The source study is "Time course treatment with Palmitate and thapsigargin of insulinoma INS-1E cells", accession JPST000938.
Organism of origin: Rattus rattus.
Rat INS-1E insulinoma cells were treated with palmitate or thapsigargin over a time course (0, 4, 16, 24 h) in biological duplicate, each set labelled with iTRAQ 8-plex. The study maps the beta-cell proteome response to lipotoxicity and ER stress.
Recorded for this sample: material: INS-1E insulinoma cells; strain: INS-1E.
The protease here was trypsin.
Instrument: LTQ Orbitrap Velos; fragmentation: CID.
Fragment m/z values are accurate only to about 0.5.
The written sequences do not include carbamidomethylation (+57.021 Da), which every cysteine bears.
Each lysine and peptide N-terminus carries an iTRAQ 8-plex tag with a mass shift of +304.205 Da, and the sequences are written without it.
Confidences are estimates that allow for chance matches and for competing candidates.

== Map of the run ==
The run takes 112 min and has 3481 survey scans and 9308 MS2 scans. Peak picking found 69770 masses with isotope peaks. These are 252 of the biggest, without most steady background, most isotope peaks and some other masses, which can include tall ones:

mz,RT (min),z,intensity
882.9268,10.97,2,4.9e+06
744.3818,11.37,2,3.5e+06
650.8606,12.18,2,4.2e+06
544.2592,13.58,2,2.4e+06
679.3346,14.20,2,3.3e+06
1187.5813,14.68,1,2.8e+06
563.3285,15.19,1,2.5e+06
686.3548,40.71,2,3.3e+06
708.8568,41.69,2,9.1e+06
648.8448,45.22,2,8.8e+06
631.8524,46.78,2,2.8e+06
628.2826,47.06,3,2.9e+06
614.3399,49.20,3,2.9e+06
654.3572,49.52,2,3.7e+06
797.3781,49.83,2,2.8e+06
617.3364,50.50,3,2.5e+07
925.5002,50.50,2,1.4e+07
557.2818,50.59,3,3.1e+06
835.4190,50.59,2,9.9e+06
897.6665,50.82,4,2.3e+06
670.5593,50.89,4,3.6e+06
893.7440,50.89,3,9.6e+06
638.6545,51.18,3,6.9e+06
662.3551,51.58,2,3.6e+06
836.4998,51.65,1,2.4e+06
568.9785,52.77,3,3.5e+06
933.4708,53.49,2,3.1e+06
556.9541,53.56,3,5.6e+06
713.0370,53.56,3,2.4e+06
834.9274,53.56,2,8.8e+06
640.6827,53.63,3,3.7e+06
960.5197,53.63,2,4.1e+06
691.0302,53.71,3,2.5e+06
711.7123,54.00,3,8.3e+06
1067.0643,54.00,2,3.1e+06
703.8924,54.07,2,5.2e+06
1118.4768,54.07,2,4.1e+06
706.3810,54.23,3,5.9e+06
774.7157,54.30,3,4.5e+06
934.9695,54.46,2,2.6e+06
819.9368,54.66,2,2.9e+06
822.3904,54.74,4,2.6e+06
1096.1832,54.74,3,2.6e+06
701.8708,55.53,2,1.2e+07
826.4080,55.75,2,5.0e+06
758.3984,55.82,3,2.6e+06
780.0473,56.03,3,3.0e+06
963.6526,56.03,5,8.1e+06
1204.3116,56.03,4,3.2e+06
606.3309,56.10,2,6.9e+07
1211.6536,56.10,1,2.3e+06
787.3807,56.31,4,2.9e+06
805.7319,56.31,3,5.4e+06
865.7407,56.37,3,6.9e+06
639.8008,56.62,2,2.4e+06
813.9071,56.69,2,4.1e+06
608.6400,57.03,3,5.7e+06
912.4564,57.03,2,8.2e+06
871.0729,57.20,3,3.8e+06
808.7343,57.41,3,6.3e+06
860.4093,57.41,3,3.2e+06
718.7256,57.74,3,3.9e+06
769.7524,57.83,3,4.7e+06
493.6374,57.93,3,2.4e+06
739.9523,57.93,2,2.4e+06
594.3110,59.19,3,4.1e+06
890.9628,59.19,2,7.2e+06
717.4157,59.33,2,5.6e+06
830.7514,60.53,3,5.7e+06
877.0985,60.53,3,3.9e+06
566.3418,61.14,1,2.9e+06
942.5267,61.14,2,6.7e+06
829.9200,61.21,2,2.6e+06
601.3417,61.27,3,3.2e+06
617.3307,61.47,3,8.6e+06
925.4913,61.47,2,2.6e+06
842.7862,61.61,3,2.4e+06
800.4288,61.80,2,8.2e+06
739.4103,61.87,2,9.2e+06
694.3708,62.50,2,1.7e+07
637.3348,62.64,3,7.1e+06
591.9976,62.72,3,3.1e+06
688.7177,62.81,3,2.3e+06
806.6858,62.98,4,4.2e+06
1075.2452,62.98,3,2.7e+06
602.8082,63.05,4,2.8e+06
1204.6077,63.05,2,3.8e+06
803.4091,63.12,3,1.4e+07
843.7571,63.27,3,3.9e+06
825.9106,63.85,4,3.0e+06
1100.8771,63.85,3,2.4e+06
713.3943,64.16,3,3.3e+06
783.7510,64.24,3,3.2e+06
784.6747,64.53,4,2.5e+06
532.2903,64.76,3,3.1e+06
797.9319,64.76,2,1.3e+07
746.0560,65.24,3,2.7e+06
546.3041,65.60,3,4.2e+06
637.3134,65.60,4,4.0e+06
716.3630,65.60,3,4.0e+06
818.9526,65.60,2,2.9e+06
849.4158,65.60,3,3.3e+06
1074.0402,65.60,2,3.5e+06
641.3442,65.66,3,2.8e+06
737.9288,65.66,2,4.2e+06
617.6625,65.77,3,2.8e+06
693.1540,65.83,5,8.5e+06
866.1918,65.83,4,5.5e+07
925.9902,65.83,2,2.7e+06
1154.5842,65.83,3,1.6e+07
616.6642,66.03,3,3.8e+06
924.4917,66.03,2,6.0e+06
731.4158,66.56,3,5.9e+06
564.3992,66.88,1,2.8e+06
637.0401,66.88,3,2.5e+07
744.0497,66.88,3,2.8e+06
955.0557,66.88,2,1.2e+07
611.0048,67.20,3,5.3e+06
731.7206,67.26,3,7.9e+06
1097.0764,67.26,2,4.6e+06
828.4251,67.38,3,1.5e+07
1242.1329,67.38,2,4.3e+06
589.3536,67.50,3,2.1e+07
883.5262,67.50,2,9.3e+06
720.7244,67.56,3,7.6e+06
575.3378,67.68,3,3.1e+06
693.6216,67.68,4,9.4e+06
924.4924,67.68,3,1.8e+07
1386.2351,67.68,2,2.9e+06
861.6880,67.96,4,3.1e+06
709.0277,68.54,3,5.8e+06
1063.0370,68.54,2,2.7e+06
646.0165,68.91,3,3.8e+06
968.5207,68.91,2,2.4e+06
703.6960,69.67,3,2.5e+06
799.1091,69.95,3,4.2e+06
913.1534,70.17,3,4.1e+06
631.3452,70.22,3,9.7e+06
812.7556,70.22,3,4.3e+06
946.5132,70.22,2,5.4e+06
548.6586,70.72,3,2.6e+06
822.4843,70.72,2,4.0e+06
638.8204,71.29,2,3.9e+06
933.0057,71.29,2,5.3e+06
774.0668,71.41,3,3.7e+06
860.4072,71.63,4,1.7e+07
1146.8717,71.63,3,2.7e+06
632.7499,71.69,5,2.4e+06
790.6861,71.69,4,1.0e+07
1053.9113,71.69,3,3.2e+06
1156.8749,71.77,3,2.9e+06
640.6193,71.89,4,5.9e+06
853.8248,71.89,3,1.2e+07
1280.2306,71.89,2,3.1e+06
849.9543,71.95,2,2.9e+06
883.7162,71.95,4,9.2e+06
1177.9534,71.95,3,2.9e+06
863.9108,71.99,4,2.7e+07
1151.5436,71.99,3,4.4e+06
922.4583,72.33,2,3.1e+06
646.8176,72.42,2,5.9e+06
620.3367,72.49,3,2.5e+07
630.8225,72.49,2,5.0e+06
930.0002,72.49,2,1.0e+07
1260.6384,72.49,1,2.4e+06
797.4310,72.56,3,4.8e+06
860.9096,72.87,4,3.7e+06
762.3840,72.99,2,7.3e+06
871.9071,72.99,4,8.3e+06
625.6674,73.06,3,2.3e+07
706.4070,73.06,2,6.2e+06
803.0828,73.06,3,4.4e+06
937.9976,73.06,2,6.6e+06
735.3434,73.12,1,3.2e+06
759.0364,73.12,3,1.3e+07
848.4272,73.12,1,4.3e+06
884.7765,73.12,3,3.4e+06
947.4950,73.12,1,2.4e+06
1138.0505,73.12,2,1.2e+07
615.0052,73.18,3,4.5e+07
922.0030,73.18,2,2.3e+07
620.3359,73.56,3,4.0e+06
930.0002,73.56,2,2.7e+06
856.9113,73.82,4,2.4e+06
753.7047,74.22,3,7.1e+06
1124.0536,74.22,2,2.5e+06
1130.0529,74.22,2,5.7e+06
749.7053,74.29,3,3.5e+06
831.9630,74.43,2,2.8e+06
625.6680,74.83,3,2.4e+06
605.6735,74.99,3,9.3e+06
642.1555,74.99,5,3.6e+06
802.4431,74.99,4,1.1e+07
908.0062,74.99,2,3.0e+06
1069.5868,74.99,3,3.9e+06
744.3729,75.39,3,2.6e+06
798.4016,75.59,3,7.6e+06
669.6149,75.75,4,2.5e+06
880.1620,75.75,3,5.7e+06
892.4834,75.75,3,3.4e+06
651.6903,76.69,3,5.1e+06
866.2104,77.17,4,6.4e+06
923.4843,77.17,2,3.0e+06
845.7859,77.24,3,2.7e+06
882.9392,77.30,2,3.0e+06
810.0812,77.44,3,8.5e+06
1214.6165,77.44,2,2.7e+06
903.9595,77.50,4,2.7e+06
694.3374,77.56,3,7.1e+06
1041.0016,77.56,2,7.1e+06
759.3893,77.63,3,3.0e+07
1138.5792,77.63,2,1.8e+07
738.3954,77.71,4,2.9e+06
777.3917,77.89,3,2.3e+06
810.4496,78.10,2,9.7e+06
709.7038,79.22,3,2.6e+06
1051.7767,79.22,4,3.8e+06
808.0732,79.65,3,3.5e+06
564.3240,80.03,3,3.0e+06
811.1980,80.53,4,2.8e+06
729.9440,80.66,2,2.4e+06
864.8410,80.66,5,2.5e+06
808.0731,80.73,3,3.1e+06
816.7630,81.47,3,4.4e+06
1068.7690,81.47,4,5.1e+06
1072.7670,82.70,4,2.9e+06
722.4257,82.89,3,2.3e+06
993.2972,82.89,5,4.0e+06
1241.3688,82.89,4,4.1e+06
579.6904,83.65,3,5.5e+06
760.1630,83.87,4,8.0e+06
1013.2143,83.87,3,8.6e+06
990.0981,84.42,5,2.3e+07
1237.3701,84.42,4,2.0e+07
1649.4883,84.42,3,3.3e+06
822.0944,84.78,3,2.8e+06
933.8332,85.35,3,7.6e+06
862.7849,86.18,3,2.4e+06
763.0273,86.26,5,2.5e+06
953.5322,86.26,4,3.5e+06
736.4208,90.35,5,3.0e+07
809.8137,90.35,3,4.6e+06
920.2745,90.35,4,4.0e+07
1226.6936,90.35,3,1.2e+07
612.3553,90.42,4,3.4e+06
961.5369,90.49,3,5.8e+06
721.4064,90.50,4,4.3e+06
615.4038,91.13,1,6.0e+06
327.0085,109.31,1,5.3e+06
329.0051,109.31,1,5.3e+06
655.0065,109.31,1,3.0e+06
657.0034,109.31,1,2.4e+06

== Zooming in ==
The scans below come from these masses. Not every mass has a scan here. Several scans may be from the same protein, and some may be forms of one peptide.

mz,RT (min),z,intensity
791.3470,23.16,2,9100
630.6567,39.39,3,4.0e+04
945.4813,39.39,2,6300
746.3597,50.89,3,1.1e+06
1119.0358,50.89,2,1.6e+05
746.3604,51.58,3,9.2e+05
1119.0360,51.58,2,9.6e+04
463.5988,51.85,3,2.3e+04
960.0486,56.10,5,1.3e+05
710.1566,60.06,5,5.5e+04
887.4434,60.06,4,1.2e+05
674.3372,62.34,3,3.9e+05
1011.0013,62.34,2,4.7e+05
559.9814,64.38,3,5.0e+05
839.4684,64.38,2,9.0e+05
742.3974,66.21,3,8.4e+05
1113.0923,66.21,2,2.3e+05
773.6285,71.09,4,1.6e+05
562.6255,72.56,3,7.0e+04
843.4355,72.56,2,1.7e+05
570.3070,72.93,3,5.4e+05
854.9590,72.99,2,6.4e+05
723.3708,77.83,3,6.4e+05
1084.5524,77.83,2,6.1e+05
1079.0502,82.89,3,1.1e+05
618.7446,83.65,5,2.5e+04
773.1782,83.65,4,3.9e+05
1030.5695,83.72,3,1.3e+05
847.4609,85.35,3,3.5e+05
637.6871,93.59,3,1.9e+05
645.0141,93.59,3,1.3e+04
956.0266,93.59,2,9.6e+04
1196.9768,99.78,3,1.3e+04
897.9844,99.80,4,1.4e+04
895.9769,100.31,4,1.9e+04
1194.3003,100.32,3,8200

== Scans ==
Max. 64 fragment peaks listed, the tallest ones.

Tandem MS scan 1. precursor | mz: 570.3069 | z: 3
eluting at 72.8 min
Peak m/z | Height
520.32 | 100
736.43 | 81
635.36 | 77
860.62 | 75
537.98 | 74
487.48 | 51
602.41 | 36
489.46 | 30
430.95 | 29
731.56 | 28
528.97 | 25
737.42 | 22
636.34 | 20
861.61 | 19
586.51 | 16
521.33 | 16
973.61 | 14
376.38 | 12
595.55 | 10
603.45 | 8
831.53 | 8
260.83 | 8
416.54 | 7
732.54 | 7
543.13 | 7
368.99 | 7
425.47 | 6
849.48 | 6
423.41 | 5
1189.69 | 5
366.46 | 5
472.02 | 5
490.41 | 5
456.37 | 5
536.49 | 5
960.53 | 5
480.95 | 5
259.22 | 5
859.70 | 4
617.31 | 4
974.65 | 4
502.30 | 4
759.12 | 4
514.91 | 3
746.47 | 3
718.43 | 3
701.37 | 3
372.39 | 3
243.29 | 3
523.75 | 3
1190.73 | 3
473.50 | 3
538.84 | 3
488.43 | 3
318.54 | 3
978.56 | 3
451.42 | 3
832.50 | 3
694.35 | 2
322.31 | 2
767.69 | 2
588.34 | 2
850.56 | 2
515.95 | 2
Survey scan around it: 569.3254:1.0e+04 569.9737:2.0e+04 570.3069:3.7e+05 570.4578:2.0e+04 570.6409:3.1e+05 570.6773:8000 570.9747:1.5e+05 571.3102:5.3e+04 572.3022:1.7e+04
Peak labels:
y2 +M[Oxidation]R 322.31
y3 +T 423.41
y4 +P 520.32
y4^2+ 260.83
y5 +D 635.36
y6 +T 736.43
y6^2+ 368.99
y7 +L 849.48
y7^2+ 425.47
y8 +E 978.56
b1 +A 376.38
b2 +L 489.46
b3 +L 602.41
b4 +E 731.56
b5 +E 860.62
b5^2+ 430.95
b6 +L 973.61
b6^2+ 487.48
b7^2+ +T 537.98
b8 +D 1189.69
b8^2+ 595.55
y4-18 502.30
y5-18 617.31
y6-18 718.43
y7-18 831.53
y8-18 960.53
b7-18^2+ 528.97
b8-18^2+ 586.51
b2 iso1 490.41
y4 iso1 521.33
b3 iso1 603.45
y5 iso1 636.34
b4 iso1 732.54
y6 iso1 737.42
y7 iso1 850.56
b5 iso1 861.61
b6 iso1 974.65
b8 iso1 1190.73
Candidates: {"ALLEELTDPTM[Oxidation]R": "near certain"}

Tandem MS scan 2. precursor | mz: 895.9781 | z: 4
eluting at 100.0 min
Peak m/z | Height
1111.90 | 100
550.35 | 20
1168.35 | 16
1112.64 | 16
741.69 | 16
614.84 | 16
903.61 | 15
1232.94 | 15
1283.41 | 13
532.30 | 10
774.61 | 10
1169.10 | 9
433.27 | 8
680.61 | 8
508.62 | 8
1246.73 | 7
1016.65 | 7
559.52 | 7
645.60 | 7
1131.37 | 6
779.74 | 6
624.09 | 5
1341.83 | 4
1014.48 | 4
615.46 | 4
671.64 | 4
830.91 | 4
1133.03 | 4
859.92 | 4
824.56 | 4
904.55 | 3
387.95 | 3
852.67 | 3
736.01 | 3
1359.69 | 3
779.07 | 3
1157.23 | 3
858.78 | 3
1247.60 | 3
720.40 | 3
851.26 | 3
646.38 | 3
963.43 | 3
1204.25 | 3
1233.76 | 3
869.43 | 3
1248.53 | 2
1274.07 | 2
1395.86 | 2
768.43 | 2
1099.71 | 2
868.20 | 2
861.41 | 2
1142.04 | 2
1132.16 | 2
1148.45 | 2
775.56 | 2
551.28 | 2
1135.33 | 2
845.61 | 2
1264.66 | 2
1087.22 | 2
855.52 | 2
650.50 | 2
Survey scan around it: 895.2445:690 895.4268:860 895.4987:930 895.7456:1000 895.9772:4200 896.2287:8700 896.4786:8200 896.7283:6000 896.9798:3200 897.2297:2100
Peak labels:
y10 1264.66
y19^2+ 1111.90
y19^3+ 741.69
y20^2+ +L 1168.35
y22^2+ +TE 1283.41
b1 +Q 433.27
b2 +V 532.30
b3 +L 645.60
b4 +E 774.61
b5 +E 903.61
b6 +L 1016.65
b9 +TEL 1359.69
b9^2+ 680.61
b9-18 1341.83
b19^2+ or y21^2+ 1232.94
b4 iso1 775.56
b5 iso1 904.55
Candidates: {"QVLEELTELPVM[Oxidation]VELASDFLDRNTPVFR": "very likely"}

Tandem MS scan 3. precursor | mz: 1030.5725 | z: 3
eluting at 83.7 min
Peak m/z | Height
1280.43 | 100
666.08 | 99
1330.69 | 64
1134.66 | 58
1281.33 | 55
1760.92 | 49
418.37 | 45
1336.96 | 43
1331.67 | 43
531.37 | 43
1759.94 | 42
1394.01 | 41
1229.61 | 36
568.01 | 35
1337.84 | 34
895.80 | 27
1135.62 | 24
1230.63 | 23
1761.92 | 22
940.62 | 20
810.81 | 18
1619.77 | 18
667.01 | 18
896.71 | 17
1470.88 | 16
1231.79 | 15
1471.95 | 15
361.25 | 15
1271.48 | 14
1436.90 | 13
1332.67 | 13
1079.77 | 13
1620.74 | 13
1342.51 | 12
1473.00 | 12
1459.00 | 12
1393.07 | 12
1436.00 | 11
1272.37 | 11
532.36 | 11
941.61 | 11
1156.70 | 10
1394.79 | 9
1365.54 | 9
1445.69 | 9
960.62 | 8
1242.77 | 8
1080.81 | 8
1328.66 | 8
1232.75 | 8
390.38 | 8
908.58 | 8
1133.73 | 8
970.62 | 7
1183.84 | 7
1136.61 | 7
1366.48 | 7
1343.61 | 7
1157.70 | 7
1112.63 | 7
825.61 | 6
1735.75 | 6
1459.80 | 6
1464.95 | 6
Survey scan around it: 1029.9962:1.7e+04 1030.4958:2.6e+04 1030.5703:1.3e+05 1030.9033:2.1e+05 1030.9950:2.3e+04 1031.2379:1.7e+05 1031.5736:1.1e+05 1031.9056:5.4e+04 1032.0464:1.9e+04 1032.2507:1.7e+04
Peak labels:
y3 +ADR 361.25
y5 +KD 908.58
y7 +PE 1134.66
y7^2+ 568.01
y9 +PV 1330.69
y9^2+ 666.08
y10 +D 1445.69
y12 +SS 1619.77
y12^2+ 810.81
y21^2+ 1280.43
y22^2+ +L 1336.96
b1 +I 418.37
b2 +L 531.37
b8 1079.77
b9 +Y 1242.77
b11 +LD 1470.88
b14 +SSD 1759.94
b20^2+ 1365.54
a1 390.38
b2 iso1 532.36
b8 iso1 1080.81
y7 iso1 1135.62
y9 iso1 1331.67
b11 iso1 1471.95
y12 iso1 1620.74
b14 iso1 1760.92
Candidates: {"ILPPGLLAYLDSSDPVPEKDADR": "near certain"}

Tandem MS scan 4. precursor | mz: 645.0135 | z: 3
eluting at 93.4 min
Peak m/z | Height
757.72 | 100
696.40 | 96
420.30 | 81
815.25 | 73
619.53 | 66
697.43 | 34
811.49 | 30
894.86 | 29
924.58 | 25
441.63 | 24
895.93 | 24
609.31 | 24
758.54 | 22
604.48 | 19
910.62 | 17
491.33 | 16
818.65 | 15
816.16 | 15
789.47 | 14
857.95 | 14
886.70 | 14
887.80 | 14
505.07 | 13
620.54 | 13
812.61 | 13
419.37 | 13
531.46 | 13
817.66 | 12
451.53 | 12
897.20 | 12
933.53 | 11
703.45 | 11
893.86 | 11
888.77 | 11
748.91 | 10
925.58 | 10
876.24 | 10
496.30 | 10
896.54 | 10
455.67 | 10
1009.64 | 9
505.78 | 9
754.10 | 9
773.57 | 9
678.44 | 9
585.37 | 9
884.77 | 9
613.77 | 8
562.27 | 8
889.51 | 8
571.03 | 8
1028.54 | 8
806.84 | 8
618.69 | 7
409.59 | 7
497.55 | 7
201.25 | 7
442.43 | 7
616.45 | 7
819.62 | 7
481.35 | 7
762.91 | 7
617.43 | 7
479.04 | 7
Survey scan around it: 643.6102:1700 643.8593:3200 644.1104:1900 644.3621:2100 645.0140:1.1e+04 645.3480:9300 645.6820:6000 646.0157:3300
Peak labels: nothing assigned
Candidates: not identified

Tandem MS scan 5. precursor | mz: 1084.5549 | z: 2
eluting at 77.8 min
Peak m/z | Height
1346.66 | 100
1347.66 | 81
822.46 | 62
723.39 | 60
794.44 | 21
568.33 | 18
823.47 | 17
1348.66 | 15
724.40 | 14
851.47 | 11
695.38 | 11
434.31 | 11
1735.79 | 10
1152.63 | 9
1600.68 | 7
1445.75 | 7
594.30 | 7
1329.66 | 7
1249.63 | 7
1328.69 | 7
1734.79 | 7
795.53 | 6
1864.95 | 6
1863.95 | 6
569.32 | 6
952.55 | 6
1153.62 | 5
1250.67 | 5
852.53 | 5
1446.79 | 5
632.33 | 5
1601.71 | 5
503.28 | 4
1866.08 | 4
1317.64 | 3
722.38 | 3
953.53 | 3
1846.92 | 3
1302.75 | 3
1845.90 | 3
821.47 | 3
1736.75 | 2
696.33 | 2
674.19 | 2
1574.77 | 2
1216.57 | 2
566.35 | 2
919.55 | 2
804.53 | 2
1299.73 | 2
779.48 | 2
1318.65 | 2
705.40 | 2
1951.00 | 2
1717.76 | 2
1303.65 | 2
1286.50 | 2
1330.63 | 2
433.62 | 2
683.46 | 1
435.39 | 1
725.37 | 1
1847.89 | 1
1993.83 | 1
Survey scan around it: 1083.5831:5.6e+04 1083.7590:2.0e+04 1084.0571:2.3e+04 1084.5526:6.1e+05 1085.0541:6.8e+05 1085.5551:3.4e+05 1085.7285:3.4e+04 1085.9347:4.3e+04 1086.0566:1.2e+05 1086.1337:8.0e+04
Peak labels:
y4 568.33
y7 +PAD 851.47
y8 +T 952.55
y10 +SL 1152.63
y11 +P 1249.63
y12 +P 1346.66
y13 +V 1445.75
y14 +E 1574.77
y15 +C 1734.79
b1 +E 434.31
b2 +C 594.30
b4 +EV 822.46
b5 +P 919.55
b8 +PSL 1216.57
b9 +T 1317.64
b12 +PAD 1600.68
b14 +VF 1846.92
y12-18 1328.69
y12-17 1329.66
b3-18 705.40
b4-18 804.53
b9-18 1299.73
a2 566.35
a3 695.38
a4 794.44
b3 or y13^2+ 723.39
b1 iso1 435.39
y4 iso1 569.32
b4 iso1 823.47
y7 iso1 852.53
y8 iso1 953.53
y10 iso1 1153.62
y11 iso1 1250.67
b9 iso1 1318.65
y12-17 iso1 1330.63
y12 iso1 1347.66
y13 iso1 1446.79
b12 iso1 1601.71
b14 iso1 1847.89
Candidates: {"ECEVPPSLTPADVFFR": "near certain"}

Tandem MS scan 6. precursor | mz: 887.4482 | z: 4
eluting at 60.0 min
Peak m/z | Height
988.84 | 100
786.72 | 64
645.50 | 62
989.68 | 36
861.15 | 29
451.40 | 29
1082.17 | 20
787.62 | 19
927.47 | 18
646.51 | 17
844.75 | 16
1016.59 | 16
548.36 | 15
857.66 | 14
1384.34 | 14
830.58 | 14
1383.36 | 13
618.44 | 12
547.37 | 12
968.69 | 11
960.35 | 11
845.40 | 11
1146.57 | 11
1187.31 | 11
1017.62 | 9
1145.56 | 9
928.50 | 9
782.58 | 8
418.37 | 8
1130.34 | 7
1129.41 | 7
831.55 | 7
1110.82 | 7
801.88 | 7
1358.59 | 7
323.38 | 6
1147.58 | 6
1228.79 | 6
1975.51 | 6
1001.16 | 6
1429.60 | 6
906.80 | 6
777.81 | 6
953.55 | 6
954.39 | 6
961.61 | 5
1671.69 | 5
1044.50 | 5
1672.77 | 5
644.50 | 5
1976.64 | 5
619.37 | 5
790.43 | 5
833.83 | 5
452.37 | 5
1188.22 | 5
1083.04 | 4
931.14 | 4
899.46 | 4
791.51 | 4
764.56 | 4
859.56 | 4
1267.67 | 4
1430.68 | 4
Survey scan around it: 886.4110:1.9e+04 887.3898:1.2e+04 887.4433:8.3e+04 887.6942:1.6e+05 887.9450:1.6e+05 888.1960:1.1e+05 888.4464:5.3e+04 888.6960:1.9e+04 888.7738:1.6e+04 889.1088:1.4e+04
Peak labels:
y1 +K 451.40
y2 +P 548.36
y3 +P 645.50
y3^2+ 323.38
y4 +H 782.58
y11^2+ 786.72
y19^3+ 844.75
b1 +L 418.37
b2 +E 547.37
b3 +A 618.44
b5 +PD 830.58
b7 +AD 1016.59
b8 +E 1145.56
b13^2+ 857.66
b14^2+ +F 931.14
b15^2+ +D 988.84
b19^2+ 1187.31
b22^2+ +TYQ 1383.36
y4-18 764.56
b20-18^2+ 1228.79
y1 iso1 452.37
b3 iso1 619.37
y3 iso1 646.51
b5 iso1 831.55
b7 iso1 1017.62
Candidates: {"LEAPDADELPRSDFDPGQDTYQHPPK": "near certain"}

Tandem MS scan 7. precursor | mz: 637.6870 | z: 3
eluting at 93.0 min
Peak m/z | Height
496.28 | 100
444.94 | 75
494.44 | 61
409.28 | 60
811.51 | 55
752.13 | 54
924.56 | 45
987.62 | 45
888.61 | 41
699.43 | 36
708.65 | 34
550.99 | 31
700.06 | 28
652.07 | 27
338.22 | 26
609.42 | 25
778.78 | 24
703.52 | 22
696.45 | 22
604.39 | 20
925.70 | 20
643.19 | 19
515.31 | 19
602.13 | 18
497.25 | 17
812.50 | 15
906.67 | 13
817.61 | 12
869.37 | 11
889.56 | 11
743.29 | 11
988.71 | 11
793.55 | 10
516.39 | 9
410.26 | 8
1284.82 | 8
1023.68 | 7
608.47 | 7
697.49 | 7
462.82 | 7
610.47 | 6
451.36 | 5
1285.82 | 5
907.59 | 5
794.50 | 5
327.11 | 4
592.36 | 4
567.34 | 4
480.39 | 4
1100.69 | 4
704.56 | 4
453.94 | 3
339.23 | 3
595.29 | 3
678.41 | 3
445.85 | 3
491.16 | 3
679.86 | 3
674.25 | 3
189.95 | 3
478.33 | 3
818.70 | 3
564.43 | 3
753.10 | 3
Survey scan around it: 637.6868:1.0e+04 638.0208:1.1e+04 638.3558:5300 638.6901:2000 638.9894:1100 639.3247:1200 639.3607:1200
Peak labels:
y2 +YR 338.22
y3 +A 409.28
y4 +S 496.28
y5 +L 609.42
y6 +S 696.45
y7 +D 811.51
y8 +I 924.56
y8^2+ 462.82
y9 +V 1023.68
b3 +DAL 604.39
b4 +V 703.52
b5 +N 817.61
b6 +A 888.61
b6^2+ 444.94
b7 +V 987.62
b7^2+ 494.44
b8 +I 1100.69
b8^2+ 550.99
b9^2+ +D 608.47
b10^2+ +S 652.07
b11^2+ +L 708.65
b12^2+ +S 752.13
b14^2+ +AY 869.37
y4-18 478.33
y5-17 592.36
y6-18 678.41
y8-18^2+ 453.94
b10-18 1284.82
b10-18^2+ 643.19
b11-18^2+ 699.43
b13-18^2+ 778.78
y3 iso1 410.26
y4 iso1 497.25
y5 iso1 610.47
y6 iso1 697.49
b4 iso1 704.56
y7 iso1 812.50
b5 iso1 818.70
b6 iso1 889.56
y8 iso1 925.70
b7 iso1 988.71
b10-18 iso1 1285.82
Candidates: {"DALVNAVIDSLSAYR": "near certain"}

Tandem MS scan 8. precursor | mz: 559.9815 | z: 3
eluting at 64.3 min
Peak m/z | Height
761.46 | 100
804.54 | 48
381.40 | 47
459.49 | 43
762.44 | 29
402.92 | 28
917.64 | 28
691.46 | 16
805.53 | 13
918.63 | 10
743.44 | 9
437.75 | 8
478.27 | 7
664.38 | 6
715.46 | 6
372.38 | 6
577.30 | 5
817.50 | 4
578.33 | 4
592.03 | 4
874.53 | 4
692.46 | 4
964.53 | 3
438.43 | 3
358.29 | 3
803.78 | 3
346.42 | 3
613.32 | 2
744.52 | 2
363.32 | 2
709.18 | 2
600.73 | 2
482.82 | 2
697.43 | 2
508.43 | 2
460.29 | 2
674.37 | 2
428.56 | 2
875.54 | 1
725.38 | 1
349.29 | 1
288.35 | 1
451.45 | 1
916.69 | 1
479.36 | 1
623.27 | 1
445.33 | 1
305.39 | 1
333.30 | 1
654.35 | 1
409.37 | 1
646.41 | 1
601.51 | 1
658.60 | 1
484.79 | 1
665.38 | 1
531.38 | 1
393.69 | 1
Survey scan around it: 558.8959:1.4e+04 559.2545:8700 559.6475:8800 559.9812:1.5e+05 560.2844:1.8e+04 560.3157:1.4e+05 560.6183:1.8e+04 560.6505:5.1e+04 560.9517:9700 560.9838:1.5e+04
Peak labels:
y3 +TSR 363.32
y4 +D 478.27
y5 +V 577.30
y6 +S 664.38
y7 +P 761.46
y7^2+ 381.40
y8 +L 874.53
y8^2+ 437.75
b4 691.46
b5 +L 804.54
b5^2+ 402.92
b6 +L 917.64
b6^2+ 459.49
b11^2+ 709.18
y7-18^2+ 372.38
b9-18^2+ 592.03
b12-18^2+ or y7-18 743.44
y4 iso1 479.36
y6 iso1 665.38
b4 iso1 692.46
y7 iso1 762.44
b5 iso1 805.53
y8 iso1 875.54
b6 iso1 918.63
Candidates: {"SADLLLPSVDTSR": "near certain"}

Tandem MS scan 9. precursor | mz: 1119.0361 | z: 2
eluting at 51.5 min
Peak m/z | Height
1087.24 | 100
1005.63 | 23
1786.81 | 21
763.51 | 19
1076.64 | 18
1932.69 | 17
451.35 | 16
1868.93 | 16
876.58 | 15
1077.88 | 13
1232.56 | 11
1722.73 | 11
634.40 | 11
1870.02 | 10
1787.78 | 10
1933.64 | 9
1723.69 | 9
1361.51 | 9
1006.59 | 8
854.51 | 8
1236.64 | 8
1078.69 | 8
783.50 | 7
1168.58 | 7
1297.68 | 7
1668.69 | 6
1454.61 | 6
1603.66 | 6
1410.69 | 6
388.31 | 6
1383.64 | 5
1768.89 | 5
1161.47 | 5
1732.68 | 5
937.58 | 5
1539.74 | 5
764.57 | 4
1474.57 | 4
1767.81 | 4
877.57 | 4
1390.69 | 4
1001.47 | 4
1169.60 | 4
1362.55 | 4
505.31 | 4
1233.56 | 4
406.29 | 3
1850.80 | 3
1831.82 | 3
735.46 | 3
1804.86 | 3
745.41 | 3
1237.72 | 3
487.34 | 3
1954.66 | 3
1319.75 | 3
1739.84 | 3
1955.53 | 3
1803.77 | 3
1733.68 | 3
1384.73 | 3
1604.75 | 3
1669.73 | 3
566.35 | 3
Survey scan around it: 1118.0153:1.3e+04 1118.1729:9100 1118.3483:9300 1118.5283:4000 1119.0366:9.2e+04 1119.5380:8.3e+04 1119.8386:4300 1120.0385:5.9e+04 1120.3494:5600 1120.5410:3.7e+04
Peak labels:
y1 +K 451.35
y2 +D 566.35
y4 +GC 783.50
y5 +A 854.51
y6 +M[Oxidation] 1001.47
y7 +C 1161.47
y8 +A 1232.56
y9 +E 1361.51
y10 +I 1474.57
y11 +E 1603.66
y12 +E 1732.68
y13 +V 1831.82
b1 +T 406.29
b2 +V 505.31
b3 +E 634.40
b4 +E 763.51
b5 +I 876.58
b6 +E 1005.63
b7 +A 1076.64
b8 +C 1236.64
b9 +M[Oxidation] 1383.64
b10 +A 1454.61
b13 +GCD 1786.81
b2-18 487.34
b4-18 745.41
b13-18 1768.89
a4 735.46
b4 iso1 764.57
b5 iso1 877.57
b6 iso1 1006.59
y8 iso1 1233.56
b8 iso1 1237.72
y9 iso1 1362.55
b9 iso1 1384.73
y11 iso1 1604.75
y12 iso1 1733.68
b13 iso1 1787.78
Candidates: {"TVEEIEACM[Oxidation]AGCDK": "near certain"}

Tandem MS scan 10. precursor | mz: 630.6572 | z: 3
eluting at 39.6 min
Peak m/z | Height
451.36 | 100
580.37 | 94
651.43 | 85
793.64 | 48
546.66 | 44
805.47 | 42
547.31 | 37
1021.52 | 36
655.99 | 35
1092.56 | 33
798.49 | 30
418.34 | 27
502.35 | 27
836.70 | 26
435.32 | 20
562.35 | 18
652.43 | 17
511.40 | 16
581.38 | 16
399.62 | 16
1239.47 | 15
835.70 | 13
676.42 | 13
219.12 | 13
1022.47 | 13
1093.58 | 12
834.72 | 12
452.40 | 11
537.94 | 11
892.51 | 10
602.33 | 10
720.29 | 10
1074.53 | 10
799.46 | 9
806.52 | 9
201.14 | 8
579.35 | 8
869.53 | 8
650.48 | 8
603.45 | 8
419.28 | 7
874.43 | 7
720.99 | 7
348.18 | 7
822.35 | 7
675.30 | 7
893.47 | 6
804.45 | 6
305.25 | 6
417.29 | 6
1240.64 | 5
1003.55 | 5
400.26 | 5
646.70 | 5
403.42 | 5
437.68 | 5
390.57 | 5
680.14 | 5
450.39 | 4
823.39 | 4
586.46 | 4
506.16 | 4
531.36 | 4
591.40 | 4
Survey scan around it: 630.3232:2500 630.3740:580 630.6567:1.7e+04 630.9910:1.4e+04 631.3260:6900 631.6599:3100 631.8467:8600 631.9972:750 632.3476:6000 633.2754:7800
Peak labels:
y1 +K 451.36
y2 +E 580.37
y3 +A 651.43
y4 +M[Oxidation] 798.49
y5 +A 869.53
y5^2+ 435.32
b1 +I 418.34
b3 +EE 676.42
b4 +E 805.47
b5 +S 892.51
b6 +E 1021.52
b6^2+ 511.40
b7 +A 1092.56
b7^2+ 546.66
b8 +M[Oxidation] 1239.47
b9^2+ +A 655.99
b10^2+ +E 720.29
y2-18 562.35
b5-18 874.43
b6-18 1003.55
b6-18^2+ 502.35
b7-18 1074.53
b7-18^2+ 537.94
b1 iso1 419.28
y1 iso1 452.40
y2 iso1 581.38
y3 iso1 652.43
y4 iso1 799.46
b4 iso1 806.52
b5 iso1 893.47
b6 iso1 1022.47
b7 iso1 1093.58
b8 iso1 1240.64
Candidates: {"IEEESEAM[Oxidation]AEK": "near certain"}

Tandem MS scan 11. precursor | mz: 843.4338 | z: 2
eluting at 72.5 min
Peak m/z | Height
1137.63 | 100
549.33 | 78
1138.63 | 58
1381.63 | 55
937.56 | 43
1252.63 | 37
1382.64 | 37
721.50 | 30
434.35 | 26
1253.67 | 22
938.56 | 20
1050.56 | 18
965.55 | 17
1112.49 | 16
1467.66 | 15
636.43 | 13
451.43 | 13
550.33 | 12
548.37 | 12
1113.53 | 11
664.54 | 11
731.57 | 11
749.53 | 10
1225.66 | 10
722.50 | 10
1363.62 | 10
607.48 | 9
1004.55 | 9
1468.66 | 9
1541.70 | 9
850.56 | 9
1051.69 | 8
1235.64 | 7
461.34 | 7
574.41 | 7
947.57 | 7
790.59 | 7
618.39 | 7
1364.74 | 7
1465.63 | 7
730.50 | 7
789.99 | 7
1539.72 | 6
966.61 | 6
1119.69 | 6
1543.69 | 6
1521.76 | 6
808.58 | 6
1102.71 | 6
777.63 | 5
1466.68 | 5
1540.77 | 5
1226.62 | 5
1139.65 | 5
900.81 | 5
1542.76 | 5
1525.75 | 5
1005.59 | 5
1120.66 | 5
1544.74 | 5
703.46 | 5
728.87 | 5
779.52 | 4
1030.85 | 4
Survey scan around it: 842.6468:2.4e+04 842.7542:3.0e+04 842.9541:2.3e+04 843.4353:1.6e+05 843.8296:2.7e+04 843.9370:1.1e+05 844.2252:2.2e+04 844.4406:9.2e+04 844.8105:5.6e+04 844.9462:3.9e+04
Peak labels:
y4 461.34
y5 +L 574.41
y6 +F 721.50
y7 +E 850.56
y8 +S 937.56
y9 +I 1050.56
y10 +S 1137.63
y11 +D 1252.63
b1 +E 434.35
b2 +D 549.33
b3 +S 636.43
b4 +I 749.53
b6 +SE 965.55
b7 +F 1112.49
b8 +L 1225.66
y6-18 703.46
y10-18 1119.69
y11-17 1235.64
b3-18 618.39
b4-18 731.57
b6-18 947.57
a5 808.58
b2 iso1 550.33
y6 iso1 722.50
y8 iso1 938.56
b6 iso1 966.61
y9 iso1 1051.69
b7 iso1 1113.53
y10 iso1 1138.63
b8 iso1 1226.62
y11 iso1 1253.67
Candidates: {"EDSISEFLSQAR": "near certain"}

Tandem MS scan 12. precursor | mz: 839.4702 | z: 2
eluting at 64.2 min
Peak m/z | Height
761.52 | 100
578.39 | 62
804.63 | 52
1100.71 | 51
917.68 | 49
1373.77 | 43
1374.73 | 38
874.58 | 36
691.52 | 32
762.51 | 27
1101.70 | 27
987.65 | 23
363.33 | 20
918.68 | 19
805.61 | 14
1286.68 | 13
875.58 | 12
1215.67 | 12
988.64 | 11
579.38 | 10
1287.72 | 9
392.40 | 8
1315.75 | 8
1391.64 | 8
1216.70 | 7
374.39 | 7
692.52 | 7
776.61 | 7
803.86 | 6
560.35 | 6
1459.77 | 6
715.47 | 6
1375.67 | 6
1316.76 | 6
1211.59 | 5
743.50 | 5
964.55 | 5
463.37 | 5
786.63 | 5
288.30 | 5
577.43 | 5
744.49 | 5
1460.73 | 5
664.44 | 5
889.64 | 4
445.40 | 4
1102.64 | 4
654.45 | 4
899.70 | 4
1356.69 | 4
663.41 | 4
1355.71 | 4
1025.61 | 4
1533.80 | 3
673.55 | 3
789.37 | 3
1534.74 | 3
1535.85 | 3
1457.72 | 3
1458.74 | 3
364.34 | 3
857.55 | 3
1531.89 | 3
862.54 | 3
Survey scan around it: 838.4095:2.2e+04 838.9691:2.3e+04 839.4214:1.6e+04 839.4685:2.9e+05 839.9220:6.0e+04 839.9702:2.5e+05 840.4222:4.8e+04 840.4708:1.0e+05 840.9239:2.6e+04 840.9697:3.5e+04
The same neutral mass as scan 8, at another charge and at about the same time. Shared peaks include scan 8's b4, b5, b6, y3, y5, y6, y7 and y8.
Peak labels:
y3 +TSR 363.33
y5 +VD 577.43
y6 +S 664.44
y7 +P 761.52
y8 +L 874.58
y9 +L 987.65
y10 +L 1100.71
y11 +D 1215.67
y12 +A 1286.68
b1 +S 392.40
b2 +A 463.37
b3 +D 578.39
b4 +L 691.52
b5 +L 804.63
b6 +L 917.68
b10 1315.75
y7-18 743.50
y8-17 857.55
b2-18 445.40
b4-18 673.55
b5-18 786.63
b6-18 899.70
a4 663.41
a5 776.61
a6 889.64
b3 iso1 579.38
b4 iso1 692.52
y7 iso1 762.51
b5 iso1 805.61
y8 iso1 875.58
b6 iso1 918.68
y9 iso1 988.64
y11 iso1 1216.70
y12 iso1 1287.72
b10 iso1 1316.76
Candidates: {"SADLLLPSVDTSR": "near certain"}

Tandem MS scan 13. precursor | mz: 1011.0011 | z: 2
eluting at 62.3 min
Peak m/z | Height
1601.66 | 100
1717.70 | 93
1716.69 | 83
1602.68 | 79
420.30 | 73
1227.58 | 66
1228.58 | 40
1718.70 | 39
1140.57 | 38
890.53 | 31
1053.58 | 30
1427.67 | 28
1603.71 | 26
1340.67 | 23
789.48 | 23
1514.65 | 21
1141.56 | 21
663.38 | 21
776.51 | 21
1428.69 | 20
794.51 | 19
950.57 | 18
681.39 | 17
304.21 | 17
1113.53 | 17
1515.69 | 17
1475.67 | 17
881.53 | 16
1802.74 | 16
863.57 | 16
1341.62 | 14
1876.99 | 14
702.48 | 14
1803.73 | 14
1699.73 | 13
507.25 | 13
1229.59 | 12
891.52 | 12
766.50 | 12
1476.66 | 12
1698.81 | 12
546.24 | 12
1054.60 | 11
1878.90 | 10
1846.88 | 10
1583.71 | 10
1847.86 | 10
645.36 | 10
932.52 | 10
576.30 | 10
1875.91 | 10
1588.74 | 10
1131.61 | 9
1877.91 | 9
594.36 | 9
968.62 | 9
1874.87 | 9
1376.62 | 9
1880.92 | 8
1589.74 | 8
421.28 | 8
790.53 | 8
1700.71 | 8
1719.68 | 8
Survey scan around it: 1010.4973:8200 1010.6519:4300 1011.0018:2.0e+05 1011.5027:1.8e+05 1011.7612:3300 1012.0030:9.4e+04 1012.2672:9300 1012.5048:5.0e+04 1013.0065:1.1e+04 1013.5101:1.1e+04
Peak labels:
y2 +ER 304.21
y4 +LE 546.24
y5 +V 645.36
y6 +G 702.48
y7 +S 789.48
y8 +T 890.53
y9 +Y 1053.58
y10 +S 1140.57
y11 +S 1227.58
y12 +L 1340.67
y13 +S 1427.67
y14 +S 1514.65
y15 +S 1601.66
b1 +D 420.30
b2 +S 507.25
b3 +S 594.36
b4 +S 681.39
b5 +L 794.51
b6 +S 881.53
b7 +S 968.62
b8 +Y 1131.61
b11 +TSG 1376.62
b12 +V 1475.67
b13 +L 1588.74
b15 +EE 1846.88
b3-18 576.30
b4-18 663.38
b5-18 776.51
b6-18 863.57
b7-18 950.57
b8-18 1113.53
a5 766.50
b1 iso1 421.28
y7 iso1 790.53
y8 iso1 891.52
y9 iso1 1054.60
y10 iso1 1141.56
y11 iso1 1228.58
y12 iso1 1341.62
y13 iso1 1428.69
b12 iso1 1476.66
y14 iso1 1515.69
b13 iso1 1589.74
y15 iso1 1602.68
b15 iso1 1847.86
Candidates: {"DSSSLSSYTSGVLEER": "near certain"}

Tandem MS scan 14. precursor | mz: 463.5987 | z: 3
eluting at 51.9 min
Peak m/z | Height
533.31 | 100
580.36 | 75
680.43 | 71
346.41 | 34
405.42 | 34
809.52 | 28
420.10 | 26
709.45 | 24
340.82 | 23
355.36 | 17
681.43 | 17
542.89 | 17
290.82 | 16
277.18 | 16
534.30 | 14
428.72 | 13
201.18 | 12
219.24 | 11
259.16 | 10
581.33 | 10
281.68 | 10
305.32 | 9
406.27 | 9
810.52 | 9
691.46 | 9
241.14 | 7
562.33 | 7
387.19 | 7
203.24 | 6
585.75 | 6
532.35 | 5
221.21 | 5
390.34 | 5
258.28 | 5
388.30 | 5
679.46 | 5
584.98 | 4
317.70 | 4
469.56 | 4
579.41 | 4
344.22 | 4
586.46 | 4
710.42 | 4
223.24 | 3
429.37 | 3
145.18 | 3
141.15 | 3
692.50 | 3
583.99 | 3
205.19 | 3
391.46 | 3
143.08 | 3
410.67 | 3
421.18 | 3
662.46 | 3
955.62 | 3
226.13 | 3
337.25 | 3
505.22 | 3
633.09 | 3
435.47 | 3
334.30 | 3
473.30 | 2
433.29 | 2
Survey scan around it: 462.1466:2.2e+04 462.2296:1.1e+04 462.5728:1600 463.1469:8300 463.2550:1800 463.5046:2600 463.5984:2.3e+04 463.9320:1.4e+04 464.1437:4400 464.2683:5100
Peak labels:
y2 +QK 579.41
y4 +TE 809.52
y4^2+ 405.42
b3 +STS 580.36
y3-17 691.46
b3 iso1 581.33
y3-17 iso1 692.50
Candidates: {"STSTEQK": "very likely"}

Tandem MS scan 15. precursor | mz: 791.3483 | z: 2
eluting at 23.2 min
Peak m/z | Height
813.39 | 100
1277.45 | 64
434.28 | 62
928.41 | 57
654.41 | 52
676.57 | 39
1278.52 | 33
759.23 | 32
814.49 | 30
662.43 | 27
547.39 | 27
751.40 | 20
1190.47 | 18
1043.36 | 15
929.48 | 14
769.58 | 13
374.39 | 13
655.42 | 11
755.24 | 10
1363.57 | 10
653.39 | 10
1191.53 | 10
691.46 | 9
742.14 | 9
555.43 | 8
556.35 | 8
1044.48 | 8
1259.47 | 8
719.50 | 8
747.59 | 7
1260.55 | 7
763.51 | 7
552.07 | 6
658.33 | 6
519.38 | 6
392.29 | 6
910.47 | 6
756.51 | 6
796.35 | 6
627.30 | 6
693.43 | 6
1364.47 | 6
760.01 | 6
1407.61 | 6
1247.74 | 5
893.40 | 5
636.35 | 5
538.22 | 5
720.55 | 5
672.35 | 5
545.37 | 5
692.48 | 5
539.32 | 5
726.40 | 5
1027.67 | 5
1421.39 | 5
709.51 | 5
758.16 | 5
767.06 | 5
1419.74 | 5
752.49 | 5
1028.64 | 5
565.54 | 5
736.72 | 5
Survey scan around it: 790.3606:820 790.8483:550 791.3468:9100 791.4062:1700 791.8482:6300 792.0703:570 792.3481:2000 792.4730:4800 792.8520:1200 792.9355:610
Peak labels:
y4 555.43
y6 +GN 726.40
y7 +S 813.39
y8 +D 928.41
y9 +D 1043.36
y10 +F 1190.47
b1 +S 392.29
b2 +F 539.32
b3 +D 654.41
b4 +D 769.58
b9 1247.74
b10 +C 1407.61
y4-17 538.22
y7-17 796.35
y8-18 910.47
b3-18 636.35
b4-18 751.40
b3 iso1 655.42
b4-18 iso1 752.49
y7 iso1 814.49
y8 iso1 929.48
y9 iso1 1044.48
y10 iso1 1191.53
Candidates: {"SFDDSGNGYCR": "near certain"}

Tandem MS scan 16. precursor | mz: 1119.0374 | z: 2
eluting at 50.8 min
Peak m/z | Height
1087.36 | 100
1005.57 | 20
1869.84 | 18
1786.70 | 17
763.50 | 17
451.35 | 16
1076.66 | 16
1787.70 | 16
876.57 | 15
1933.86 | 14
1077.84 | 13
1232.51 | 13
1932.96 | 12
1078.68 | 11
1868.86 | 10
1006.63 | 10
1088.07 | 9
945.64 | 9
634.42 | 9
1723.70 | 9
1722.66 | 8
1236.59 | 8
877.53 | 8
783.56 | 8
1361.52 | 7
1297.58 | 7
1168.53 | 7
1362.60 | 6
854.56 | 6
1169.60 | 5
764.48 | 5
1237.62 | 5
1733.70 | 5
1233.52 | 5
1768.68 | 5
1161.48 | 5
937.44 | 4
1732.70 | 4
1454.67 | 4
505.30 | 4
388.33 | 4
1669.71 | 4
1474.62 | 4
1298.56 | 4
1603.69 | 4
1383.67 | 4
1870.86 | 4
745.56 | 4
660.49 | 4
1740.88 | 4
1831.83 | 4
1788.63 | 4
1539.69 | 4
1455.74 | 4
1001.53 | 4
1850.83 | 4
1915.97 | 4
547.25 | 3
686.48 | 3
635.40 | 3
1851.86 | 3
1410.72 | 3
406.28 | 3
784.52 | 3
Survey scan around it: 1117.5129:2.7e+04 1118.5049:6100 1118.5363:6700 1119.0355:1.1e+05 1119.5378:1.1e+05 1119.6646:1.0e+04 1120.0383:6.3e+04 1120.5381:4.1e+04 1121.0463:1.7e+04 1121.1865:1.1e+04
The same precursor as scan 9. Shared peaks include that scan's y6, y7, y8, y9, y10, y11, y12 and y13.
Peak labels:
y1 +K 451.35
y4 +GCD 783.56
y5 +A 854.56
y6 +M[Oxidation] 1001.53
y7 +C 1161.48
y8 +A 1232.51
y9 +E 1361.52
y10 +I 1474.62
y11 +E 1603.69
y12 +E 1732.70
y13 +V 1831.83
b1 +T 406.28
b2 +V 505.30
b3 +E 634.42
b4 +E 763.50
b5 +I 876.57
b6 +E 1005.57
b7 +A 1076.66
b8 +C 1236.59
b9 +M[Oxidation] 1383.67
b10 +A 1454.67
b13 +GCD 1786.70
b4-18 745.56
b13-18 1768.68
b3 iso1 635.40
b4 iso1 764.48
y4 iso1 784.52
b5 iso1 877.53
b6 iso1 1006.63
b7 iso1 1077.84
y8 iso1 1233.52
b8 iso1 1237.62
y9 iso1 1362.60
b10 iso1 1455.74
y12 iso1 1733.70
b13 iso1 1787.70
Candidates: {"TVEEIEACM[Oxidation]AGCDK": "near certain"}

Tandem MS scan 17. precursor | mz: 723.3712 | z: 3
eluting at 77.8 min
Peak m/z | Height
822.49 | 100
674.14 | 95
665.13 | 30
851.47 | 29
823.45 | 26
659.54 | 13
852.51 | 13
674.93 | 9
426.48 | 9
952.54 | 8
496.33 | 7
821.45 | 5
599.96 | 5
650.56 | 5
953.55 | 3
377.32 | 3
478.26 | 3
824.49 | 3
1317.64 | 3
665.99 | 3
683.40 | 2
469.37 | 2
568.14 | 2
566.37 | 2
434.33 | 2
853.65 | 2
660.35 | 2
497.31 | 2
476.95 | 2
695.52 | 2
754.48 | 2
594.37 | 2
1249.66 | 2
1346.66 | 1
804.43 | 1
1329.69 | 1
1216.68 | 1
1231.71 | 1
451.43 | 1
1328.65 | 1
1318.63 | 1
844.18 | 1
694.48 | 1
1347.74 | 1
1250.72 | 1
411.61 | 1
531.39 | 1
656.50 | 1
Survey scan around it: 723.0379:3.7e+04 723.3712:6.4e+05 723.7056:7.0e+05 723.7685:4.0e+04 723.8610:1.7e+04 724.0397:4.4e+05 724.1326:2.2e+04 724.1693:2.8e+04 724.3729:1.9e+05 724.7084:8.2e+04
Same neutral mass as scan 5, in a different charge state and at about the same time. Recurring here: that scan's b1, b2, b4, b8, b9, y7, y8 and y11.
Peak labels:
y3 +FFR 469.37
y5 +DV 683.40
y7 +PA 851.47
y7^2+ 426.48
y8 +T 952.54
y11 +PSL 1249.66
y12^2+ +P 674.14
b1 +E 434.33
b2 +C 594.37
b4 +EV 822.49
b8 1216.68
b9 +T 1317.64
b9^2+ 659.54
y12-18^2+ 665.13
b8-18^2+ 599.96
b9-18^2+ 650.56
a2 566.37
b4 iso1 823.45
y7 iso1 852.51
y8 iso1 953.55
y11 iso1 1250.72
b9 iso1 1318.63
Candidates: {"ECEVPPSLTPADVFFR": "near certain"}

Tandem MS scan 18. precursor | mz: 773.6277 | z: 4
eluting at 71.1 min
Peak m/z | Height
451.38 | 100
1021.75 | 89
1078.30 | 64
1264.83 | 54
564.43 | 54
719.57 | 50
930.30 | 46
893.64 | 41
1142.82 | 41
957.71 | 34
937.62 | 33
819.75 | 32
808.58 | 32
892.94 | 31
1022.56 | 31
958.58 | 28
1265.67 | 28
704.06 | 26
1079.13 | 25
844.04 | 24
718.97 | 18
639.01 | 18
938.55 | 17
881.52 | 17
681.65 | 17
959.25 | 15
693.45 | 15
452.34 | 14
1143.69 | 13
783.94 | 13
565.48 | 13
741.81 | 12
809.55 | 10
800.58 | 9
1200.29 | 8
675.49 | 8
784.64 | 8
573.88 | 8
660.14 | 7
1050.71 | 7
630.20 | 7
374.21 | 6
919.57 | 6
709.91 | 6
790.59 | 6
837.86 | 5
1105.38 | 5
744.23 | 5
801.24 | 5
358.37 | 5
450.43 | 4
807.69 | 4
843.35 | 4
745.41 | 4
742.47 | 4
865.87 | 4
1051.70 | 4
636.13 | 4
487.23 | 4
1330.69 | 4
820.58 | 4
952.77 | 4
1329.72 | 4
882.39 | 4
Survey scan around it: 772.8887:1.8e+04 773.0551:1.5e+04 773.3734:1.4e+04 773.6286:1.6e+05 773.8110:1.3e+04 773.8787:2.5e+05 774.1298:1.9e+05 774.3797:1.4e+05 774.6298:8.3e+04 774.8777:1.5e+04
Peak labels:
y1 +K 451.38
y2 +I 564.43
y3 +E 693.45
y4 +D 808.58
y5 +E 937.62
y6 +I 1050.71
b7^2+ 573.88
b9^2+ +IF 704.06
b10^2+ +C 783.94
b11^2+ +A 819.75
b12^2+ +M[Oxidation] 892.94
b13^2+ +E 957.71
b14^2+ +Q 1021.75
b15^2+ +I 1078.30
b16^2+ +E 1142.82
b17^2+ +D 1200.29
b18^2+ +E 1264.83
y3-18 675.49
y4-18 790.59
y5-18 919.57
y15^3+ or y9-18^2+ 718.97
y2 iso1 565.48
y4 iso1 809.55
y6 iso1 1051.70
Candidates: {"FQQDDAHIFCAM[Oxidation]EQIEDEIK": "near certain"}

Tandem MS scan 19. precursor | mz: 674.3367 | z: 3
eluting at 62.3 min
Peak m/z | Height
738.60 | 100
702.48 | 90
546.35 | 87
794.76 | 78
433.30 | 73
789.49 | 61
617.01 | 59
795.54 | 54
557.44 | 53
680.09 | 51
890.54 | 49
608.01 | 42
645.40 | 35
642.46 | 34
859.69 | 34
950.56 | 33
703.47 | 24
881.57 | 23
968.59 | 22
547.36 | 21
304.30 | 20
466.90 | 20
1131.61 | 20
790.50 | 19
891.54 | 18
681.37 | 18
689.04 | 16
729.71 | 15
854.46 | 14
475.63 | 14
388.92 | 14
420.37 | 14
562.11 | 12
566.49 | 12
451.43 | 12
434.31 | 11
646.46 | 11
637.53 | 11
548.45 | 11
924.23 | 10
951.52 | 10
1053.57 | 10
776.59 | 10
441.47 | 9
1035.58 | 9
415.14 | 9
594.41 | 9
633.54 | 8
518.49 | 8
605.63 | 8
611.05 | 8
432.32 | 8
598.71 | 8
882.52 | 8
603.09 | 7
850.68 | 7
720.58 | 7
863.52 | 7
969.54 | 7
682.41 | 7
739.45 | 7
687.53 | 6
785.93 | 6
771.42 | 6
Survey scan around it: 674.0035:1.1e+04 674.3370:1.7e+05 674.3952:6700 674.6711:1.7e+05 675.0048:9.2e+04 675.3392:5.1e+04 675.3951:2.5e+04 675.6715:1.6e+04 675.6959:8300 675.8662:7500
Same neutral mass as scan 13, in a different charge state and at about the same time. The peaks in common include that scan's b8, y2, y4, y5, y6, y7, y8 and y9.
Peak labels:
y2 +ER 304.30
y3 +E 433.30
y4 +L 546.35
y5 +V 645.40
y6 +G 702.48
y7 +S 789.49
y8 +T 890.54
y9 +Y 1053.57
b1 +D 420.37
b3 +SS 594.41
b4 +S 681.37
b6 +LS 881.57
b7 +S 968.59
b8 +Y 1131.61
b9^2+ +T 617.01
b11^2+ +SG 689.04
b12^2+ +V 738.60
b13^2+ +L 794.76
b14^2+ +E 859.69
b15^2+ +E 924.23
y7-18 771.42
y9-18 1035.58
y9-18^2+ 518.49
b5-18 776.59
b6-18 863.52
b7-18 950.56
b8-18^2+ 557.44
b9-18^2+ 608.01
b11-18^2+ 680.09
b13-18^2+ 785.93
b14-18^2+ 850.68
b8^2+ or a3 566.49
y3 iso1 434.31
y4 iso1 547.36
y5 iso1 646.46
b4 iso1 682.41
y6 iso1 703.47
y7 iso1 790.50
b6 iso1 882.52
y8 iso1 891.54
b7-18 iso1 951.52
b7 iso1 969.54
Candidates: {"DSSSLSSYTSGVLEER": "near certain"}

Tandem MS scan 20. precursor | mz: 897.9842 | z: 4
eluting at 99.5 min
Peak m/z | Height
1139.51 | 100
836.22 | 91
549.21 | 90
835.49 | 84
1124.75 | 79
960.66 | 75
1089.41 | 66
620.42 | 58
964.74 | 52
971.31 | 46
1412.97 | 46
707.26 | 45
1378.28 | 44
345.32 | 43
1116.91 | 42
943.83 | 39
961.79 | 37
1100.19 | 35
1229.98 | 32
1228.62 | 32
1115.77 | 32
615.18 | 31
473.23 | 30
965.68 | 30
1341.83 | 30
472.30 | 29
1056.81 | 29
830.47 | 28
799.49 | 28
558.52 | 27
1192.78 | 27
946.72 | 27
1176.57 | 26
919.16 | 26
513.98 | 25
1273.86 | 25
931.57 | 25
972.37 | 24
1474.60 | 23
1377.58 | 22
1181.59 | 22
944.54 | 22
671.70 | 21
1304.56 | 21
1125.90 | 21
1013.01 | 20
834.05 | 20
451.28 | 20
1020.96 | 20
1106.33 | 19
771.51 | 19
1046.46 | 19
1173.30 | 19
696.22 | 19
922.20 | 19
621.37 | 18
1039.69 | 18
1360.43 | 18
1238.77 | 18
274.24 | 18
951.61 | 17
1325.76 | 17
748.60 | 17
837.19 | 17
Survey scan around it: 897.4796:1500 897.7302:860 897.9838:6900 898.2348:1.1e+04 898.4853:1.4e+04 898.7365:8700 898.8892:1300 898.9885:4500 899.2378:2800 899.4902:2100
Peak labels:
y2 +VR 274.24
y3 +A 345.32
y4 +Q 473.23
y5 +F 620.42
y6 +Q 748.60
y7 +S 835.49
y8 +E 964.74
y18^2+ 960.66
y20^2+ +QE 1089.41
y21^2+ +A 1124.75
b5 830.47
b6 +I 943.83
b8 +TA 1115.77
b8^2+ 558.52
b10 +LL 1341.83
b10^2+ 671.70
b11 +A 1412.97
b16^2+ 971.31
b17^2+ +V 1020.96
y18-18^2+ 951.61
b23-18^2+ 1304.56
b9 or y23-18^2+ 1228.62
y5 iso1 621.37
y8 iso1 965.68
Candidates: {"LINNAITALLAQEGDVVASNAELESQFQAVR": "near certain"}

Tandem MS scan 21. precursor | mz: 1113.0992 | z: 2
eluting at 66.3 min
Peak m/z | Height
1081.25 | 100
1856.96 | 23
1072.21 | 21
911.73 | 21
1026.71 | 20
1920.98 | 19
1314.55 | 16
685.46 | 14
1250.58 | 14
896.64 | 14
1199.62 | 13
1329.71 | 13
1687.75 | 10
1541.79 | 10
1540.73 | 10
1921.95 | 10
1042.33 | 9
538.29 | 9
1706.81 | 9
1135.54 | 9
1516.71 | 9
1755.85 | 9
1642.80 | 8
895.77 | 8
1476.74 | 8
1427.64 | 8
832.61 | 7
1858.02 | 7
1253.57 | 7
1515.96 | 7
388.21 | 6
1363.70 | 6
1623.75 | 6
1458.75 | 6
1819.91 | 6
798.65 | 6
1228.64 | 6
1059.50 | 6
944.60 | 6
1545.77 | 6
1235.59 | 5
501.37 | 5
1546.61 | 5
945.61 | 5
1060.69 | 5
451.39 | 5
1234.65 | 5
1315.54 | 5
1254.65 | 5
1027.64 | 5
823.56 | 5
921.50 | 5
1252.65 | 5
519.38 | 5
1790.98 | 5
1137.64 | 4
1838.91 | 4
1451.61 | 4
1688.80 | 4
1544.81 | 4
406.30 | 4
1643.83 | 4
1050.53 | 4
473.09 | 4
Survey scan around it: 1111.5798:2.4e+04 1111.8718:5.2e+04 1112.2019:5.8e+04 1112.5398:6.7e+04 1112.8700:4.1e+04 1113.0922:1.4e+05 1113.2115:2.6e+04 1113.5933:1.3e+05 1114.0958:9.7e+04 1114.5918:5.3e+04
Peak labels:
y1 +K 451.39
y2 +S 538.29
y3 +F 685.46
y4 +L 798.65
y5 +L 911.73
y6 +D 1026.71
y8 +SD 1228.64
y9 +T 1329.71
y10 +E 1458.75
y12 +TM[Oxidation] 1706.81
y13 +I 1819.91
b1 +T 406.30
b2 +I 519.38
b5 +TM[Oxidation]E 896.64
b8 +TSD 1199.62
b9 +D 1314.55
b10 +L 1427.64
b11 +L 1540.73
b12 +F 1687.75
b2-18 501.37
y6 iso1 1027.64
b9 iso1 1315.54
b11 iso1 1541.79
Candidates: {"TITM[Oxidation]ETSDDLLFSK": "very likely"}

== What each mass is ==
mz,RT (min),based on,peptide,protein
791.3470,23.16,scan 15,SFDDSGNGYCR,Fasn
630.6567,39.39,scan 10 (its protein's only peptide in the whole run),IEEESEAM[Oxidation]AEK,Vps37c (rests on one peptide)
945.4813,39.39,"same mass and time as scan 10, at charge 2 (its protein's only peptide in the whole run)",IEEESEAM[Oxidation]AEK,Vps37c (rests on one peptide)
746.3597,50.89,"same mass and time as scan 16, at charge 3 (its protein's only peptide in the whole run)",TVEEIEACM[Oxidation]AGCDK,Pepd (rests on one peptide)
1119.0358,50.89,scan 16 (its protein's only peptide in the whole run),TVEEIEACM[Oxidation]AGCDK,Pepd (rests on one peptide)
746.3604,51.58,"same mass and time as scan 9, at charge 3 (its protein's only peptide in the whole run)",TVEEIEACM[Oxidation]AGCDK,Pepd (rests on one peptide)
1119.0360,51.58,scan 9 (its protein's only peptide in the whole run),TVEEIEACM[Oxidation]AGCDK,Pepd (rests on one peptide)
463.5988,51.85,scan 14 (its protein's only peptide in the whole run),STSTEQK,Zmym1 (rests on one peptide)
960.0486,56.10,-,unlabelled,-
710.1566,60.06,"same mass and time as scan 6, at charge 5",LEAPDADELPRSDFDPGQDTYQHPPK,Aco2
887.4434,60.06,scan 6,LEAPDADELPRSDFDPGQDTYQHPPK,Aco2
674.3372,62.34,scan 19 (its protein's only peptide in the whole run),DSSSLSSYTSGVLEER,Cdc42ep4 (rests on one peptide)
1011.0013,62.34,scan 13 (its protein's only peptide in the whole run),DSSSLSSYTSGVLEER,Cdc42ep4 (rests on one peptide)
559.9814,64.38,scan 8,SADLLLPSVDTSR,Anks1a
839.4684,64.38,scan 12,SADLLLPSVDTSR,Anks1a
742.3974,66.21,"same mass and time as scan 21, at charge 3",TITM[Oxidation]ETSDDLLFSK,Dnajc13
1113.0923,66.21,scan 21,TITM[Oxidation]ETSDDLLFSK,Dnajc13
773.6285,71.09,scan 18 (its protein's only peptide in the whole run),FQQDDAHIFCAM[Oxidation]EQIEDEIK,Tars1 (rests on one peptide)
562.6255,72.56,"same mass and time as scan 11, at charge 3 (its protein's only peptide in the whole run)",EDSISEFLSQAR,Gpatch1 (rests on one peptide)
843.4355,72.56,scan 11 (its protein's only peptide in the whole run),EDSISEFLSQAR,Gpatch1 (rests on one peptide)
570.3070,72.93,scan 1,ALLEELTDPTM[Oxidation]R,Anks1a
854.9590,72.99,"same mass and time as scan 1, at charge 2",ALLEELTDPTM[Oxidation]R,Anks1a
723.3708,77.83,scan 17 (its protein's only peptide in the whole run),ECEVPPSLTPADVFFR,Nup133 (rests on one peptide)
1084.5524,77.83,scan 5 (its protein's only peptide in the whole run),ECEVPPSLTPADVFFR,Nup133 (rests on one peptide)
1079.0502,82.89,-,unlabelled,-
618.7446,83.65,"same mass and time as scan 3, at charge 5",ILPPGLLAYLDSSDPVPEKDADR,Dnajc13
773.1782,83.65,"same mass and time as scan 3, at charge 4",ILPPGLLAYLDSSDPVPEKDADR,Dnajc13
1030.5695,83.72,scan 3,ILPPGLLAYLDSSDPVPEKDADR,Dnajc13
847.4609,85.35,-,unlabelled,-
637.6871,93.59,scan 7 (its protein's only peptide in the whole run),DALVNAVIDSLSAYR,Sec24a (rests on one peptide)
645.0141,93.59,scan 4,unlabelled,-
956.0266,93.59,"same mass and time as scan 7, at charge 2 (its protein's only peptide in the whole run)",DALVNAVIDSLSAYR,Sec24a (rests on one peptide)
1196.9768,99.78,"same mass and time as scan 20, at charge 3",LINNAITALLAQEGDVVASNAELESQFQAVR,Dnajc13
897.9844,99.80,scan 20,LINNAITALLAQEGDVVASNAELESQFQAVR,Dnajc13
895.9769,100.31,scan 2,QVLEELTELPVM[Oxidation]VELASDFLDRNTPVFR,Gfpt1 (or a close relative)
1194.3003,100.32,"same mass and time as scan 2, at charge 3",QVLEELTELPVM[Oxidation]VELASDFLDRNTPVFR,Gfpt1 (or a close relative)

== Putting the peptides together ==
- Scans 1, 8 and 12: 2 peptides of Ankyrin repeat and sterile alpha motif domain containing 1A (Anks1a, A0A8I6AJG9, Rattus norvegicus). These scans cover residues 164-175 and 864-876 of its 1161 residues.
- Scans 3, 20 and 21: 3 peptides of DnaJ heat shock protein family (Hsp40) member C13 (Dnajc13, A0A8I6AFJ7, Rattus norvegicus). These scans cover residues 403-433, 655-677 and 1409-1422 of its 2251 residues.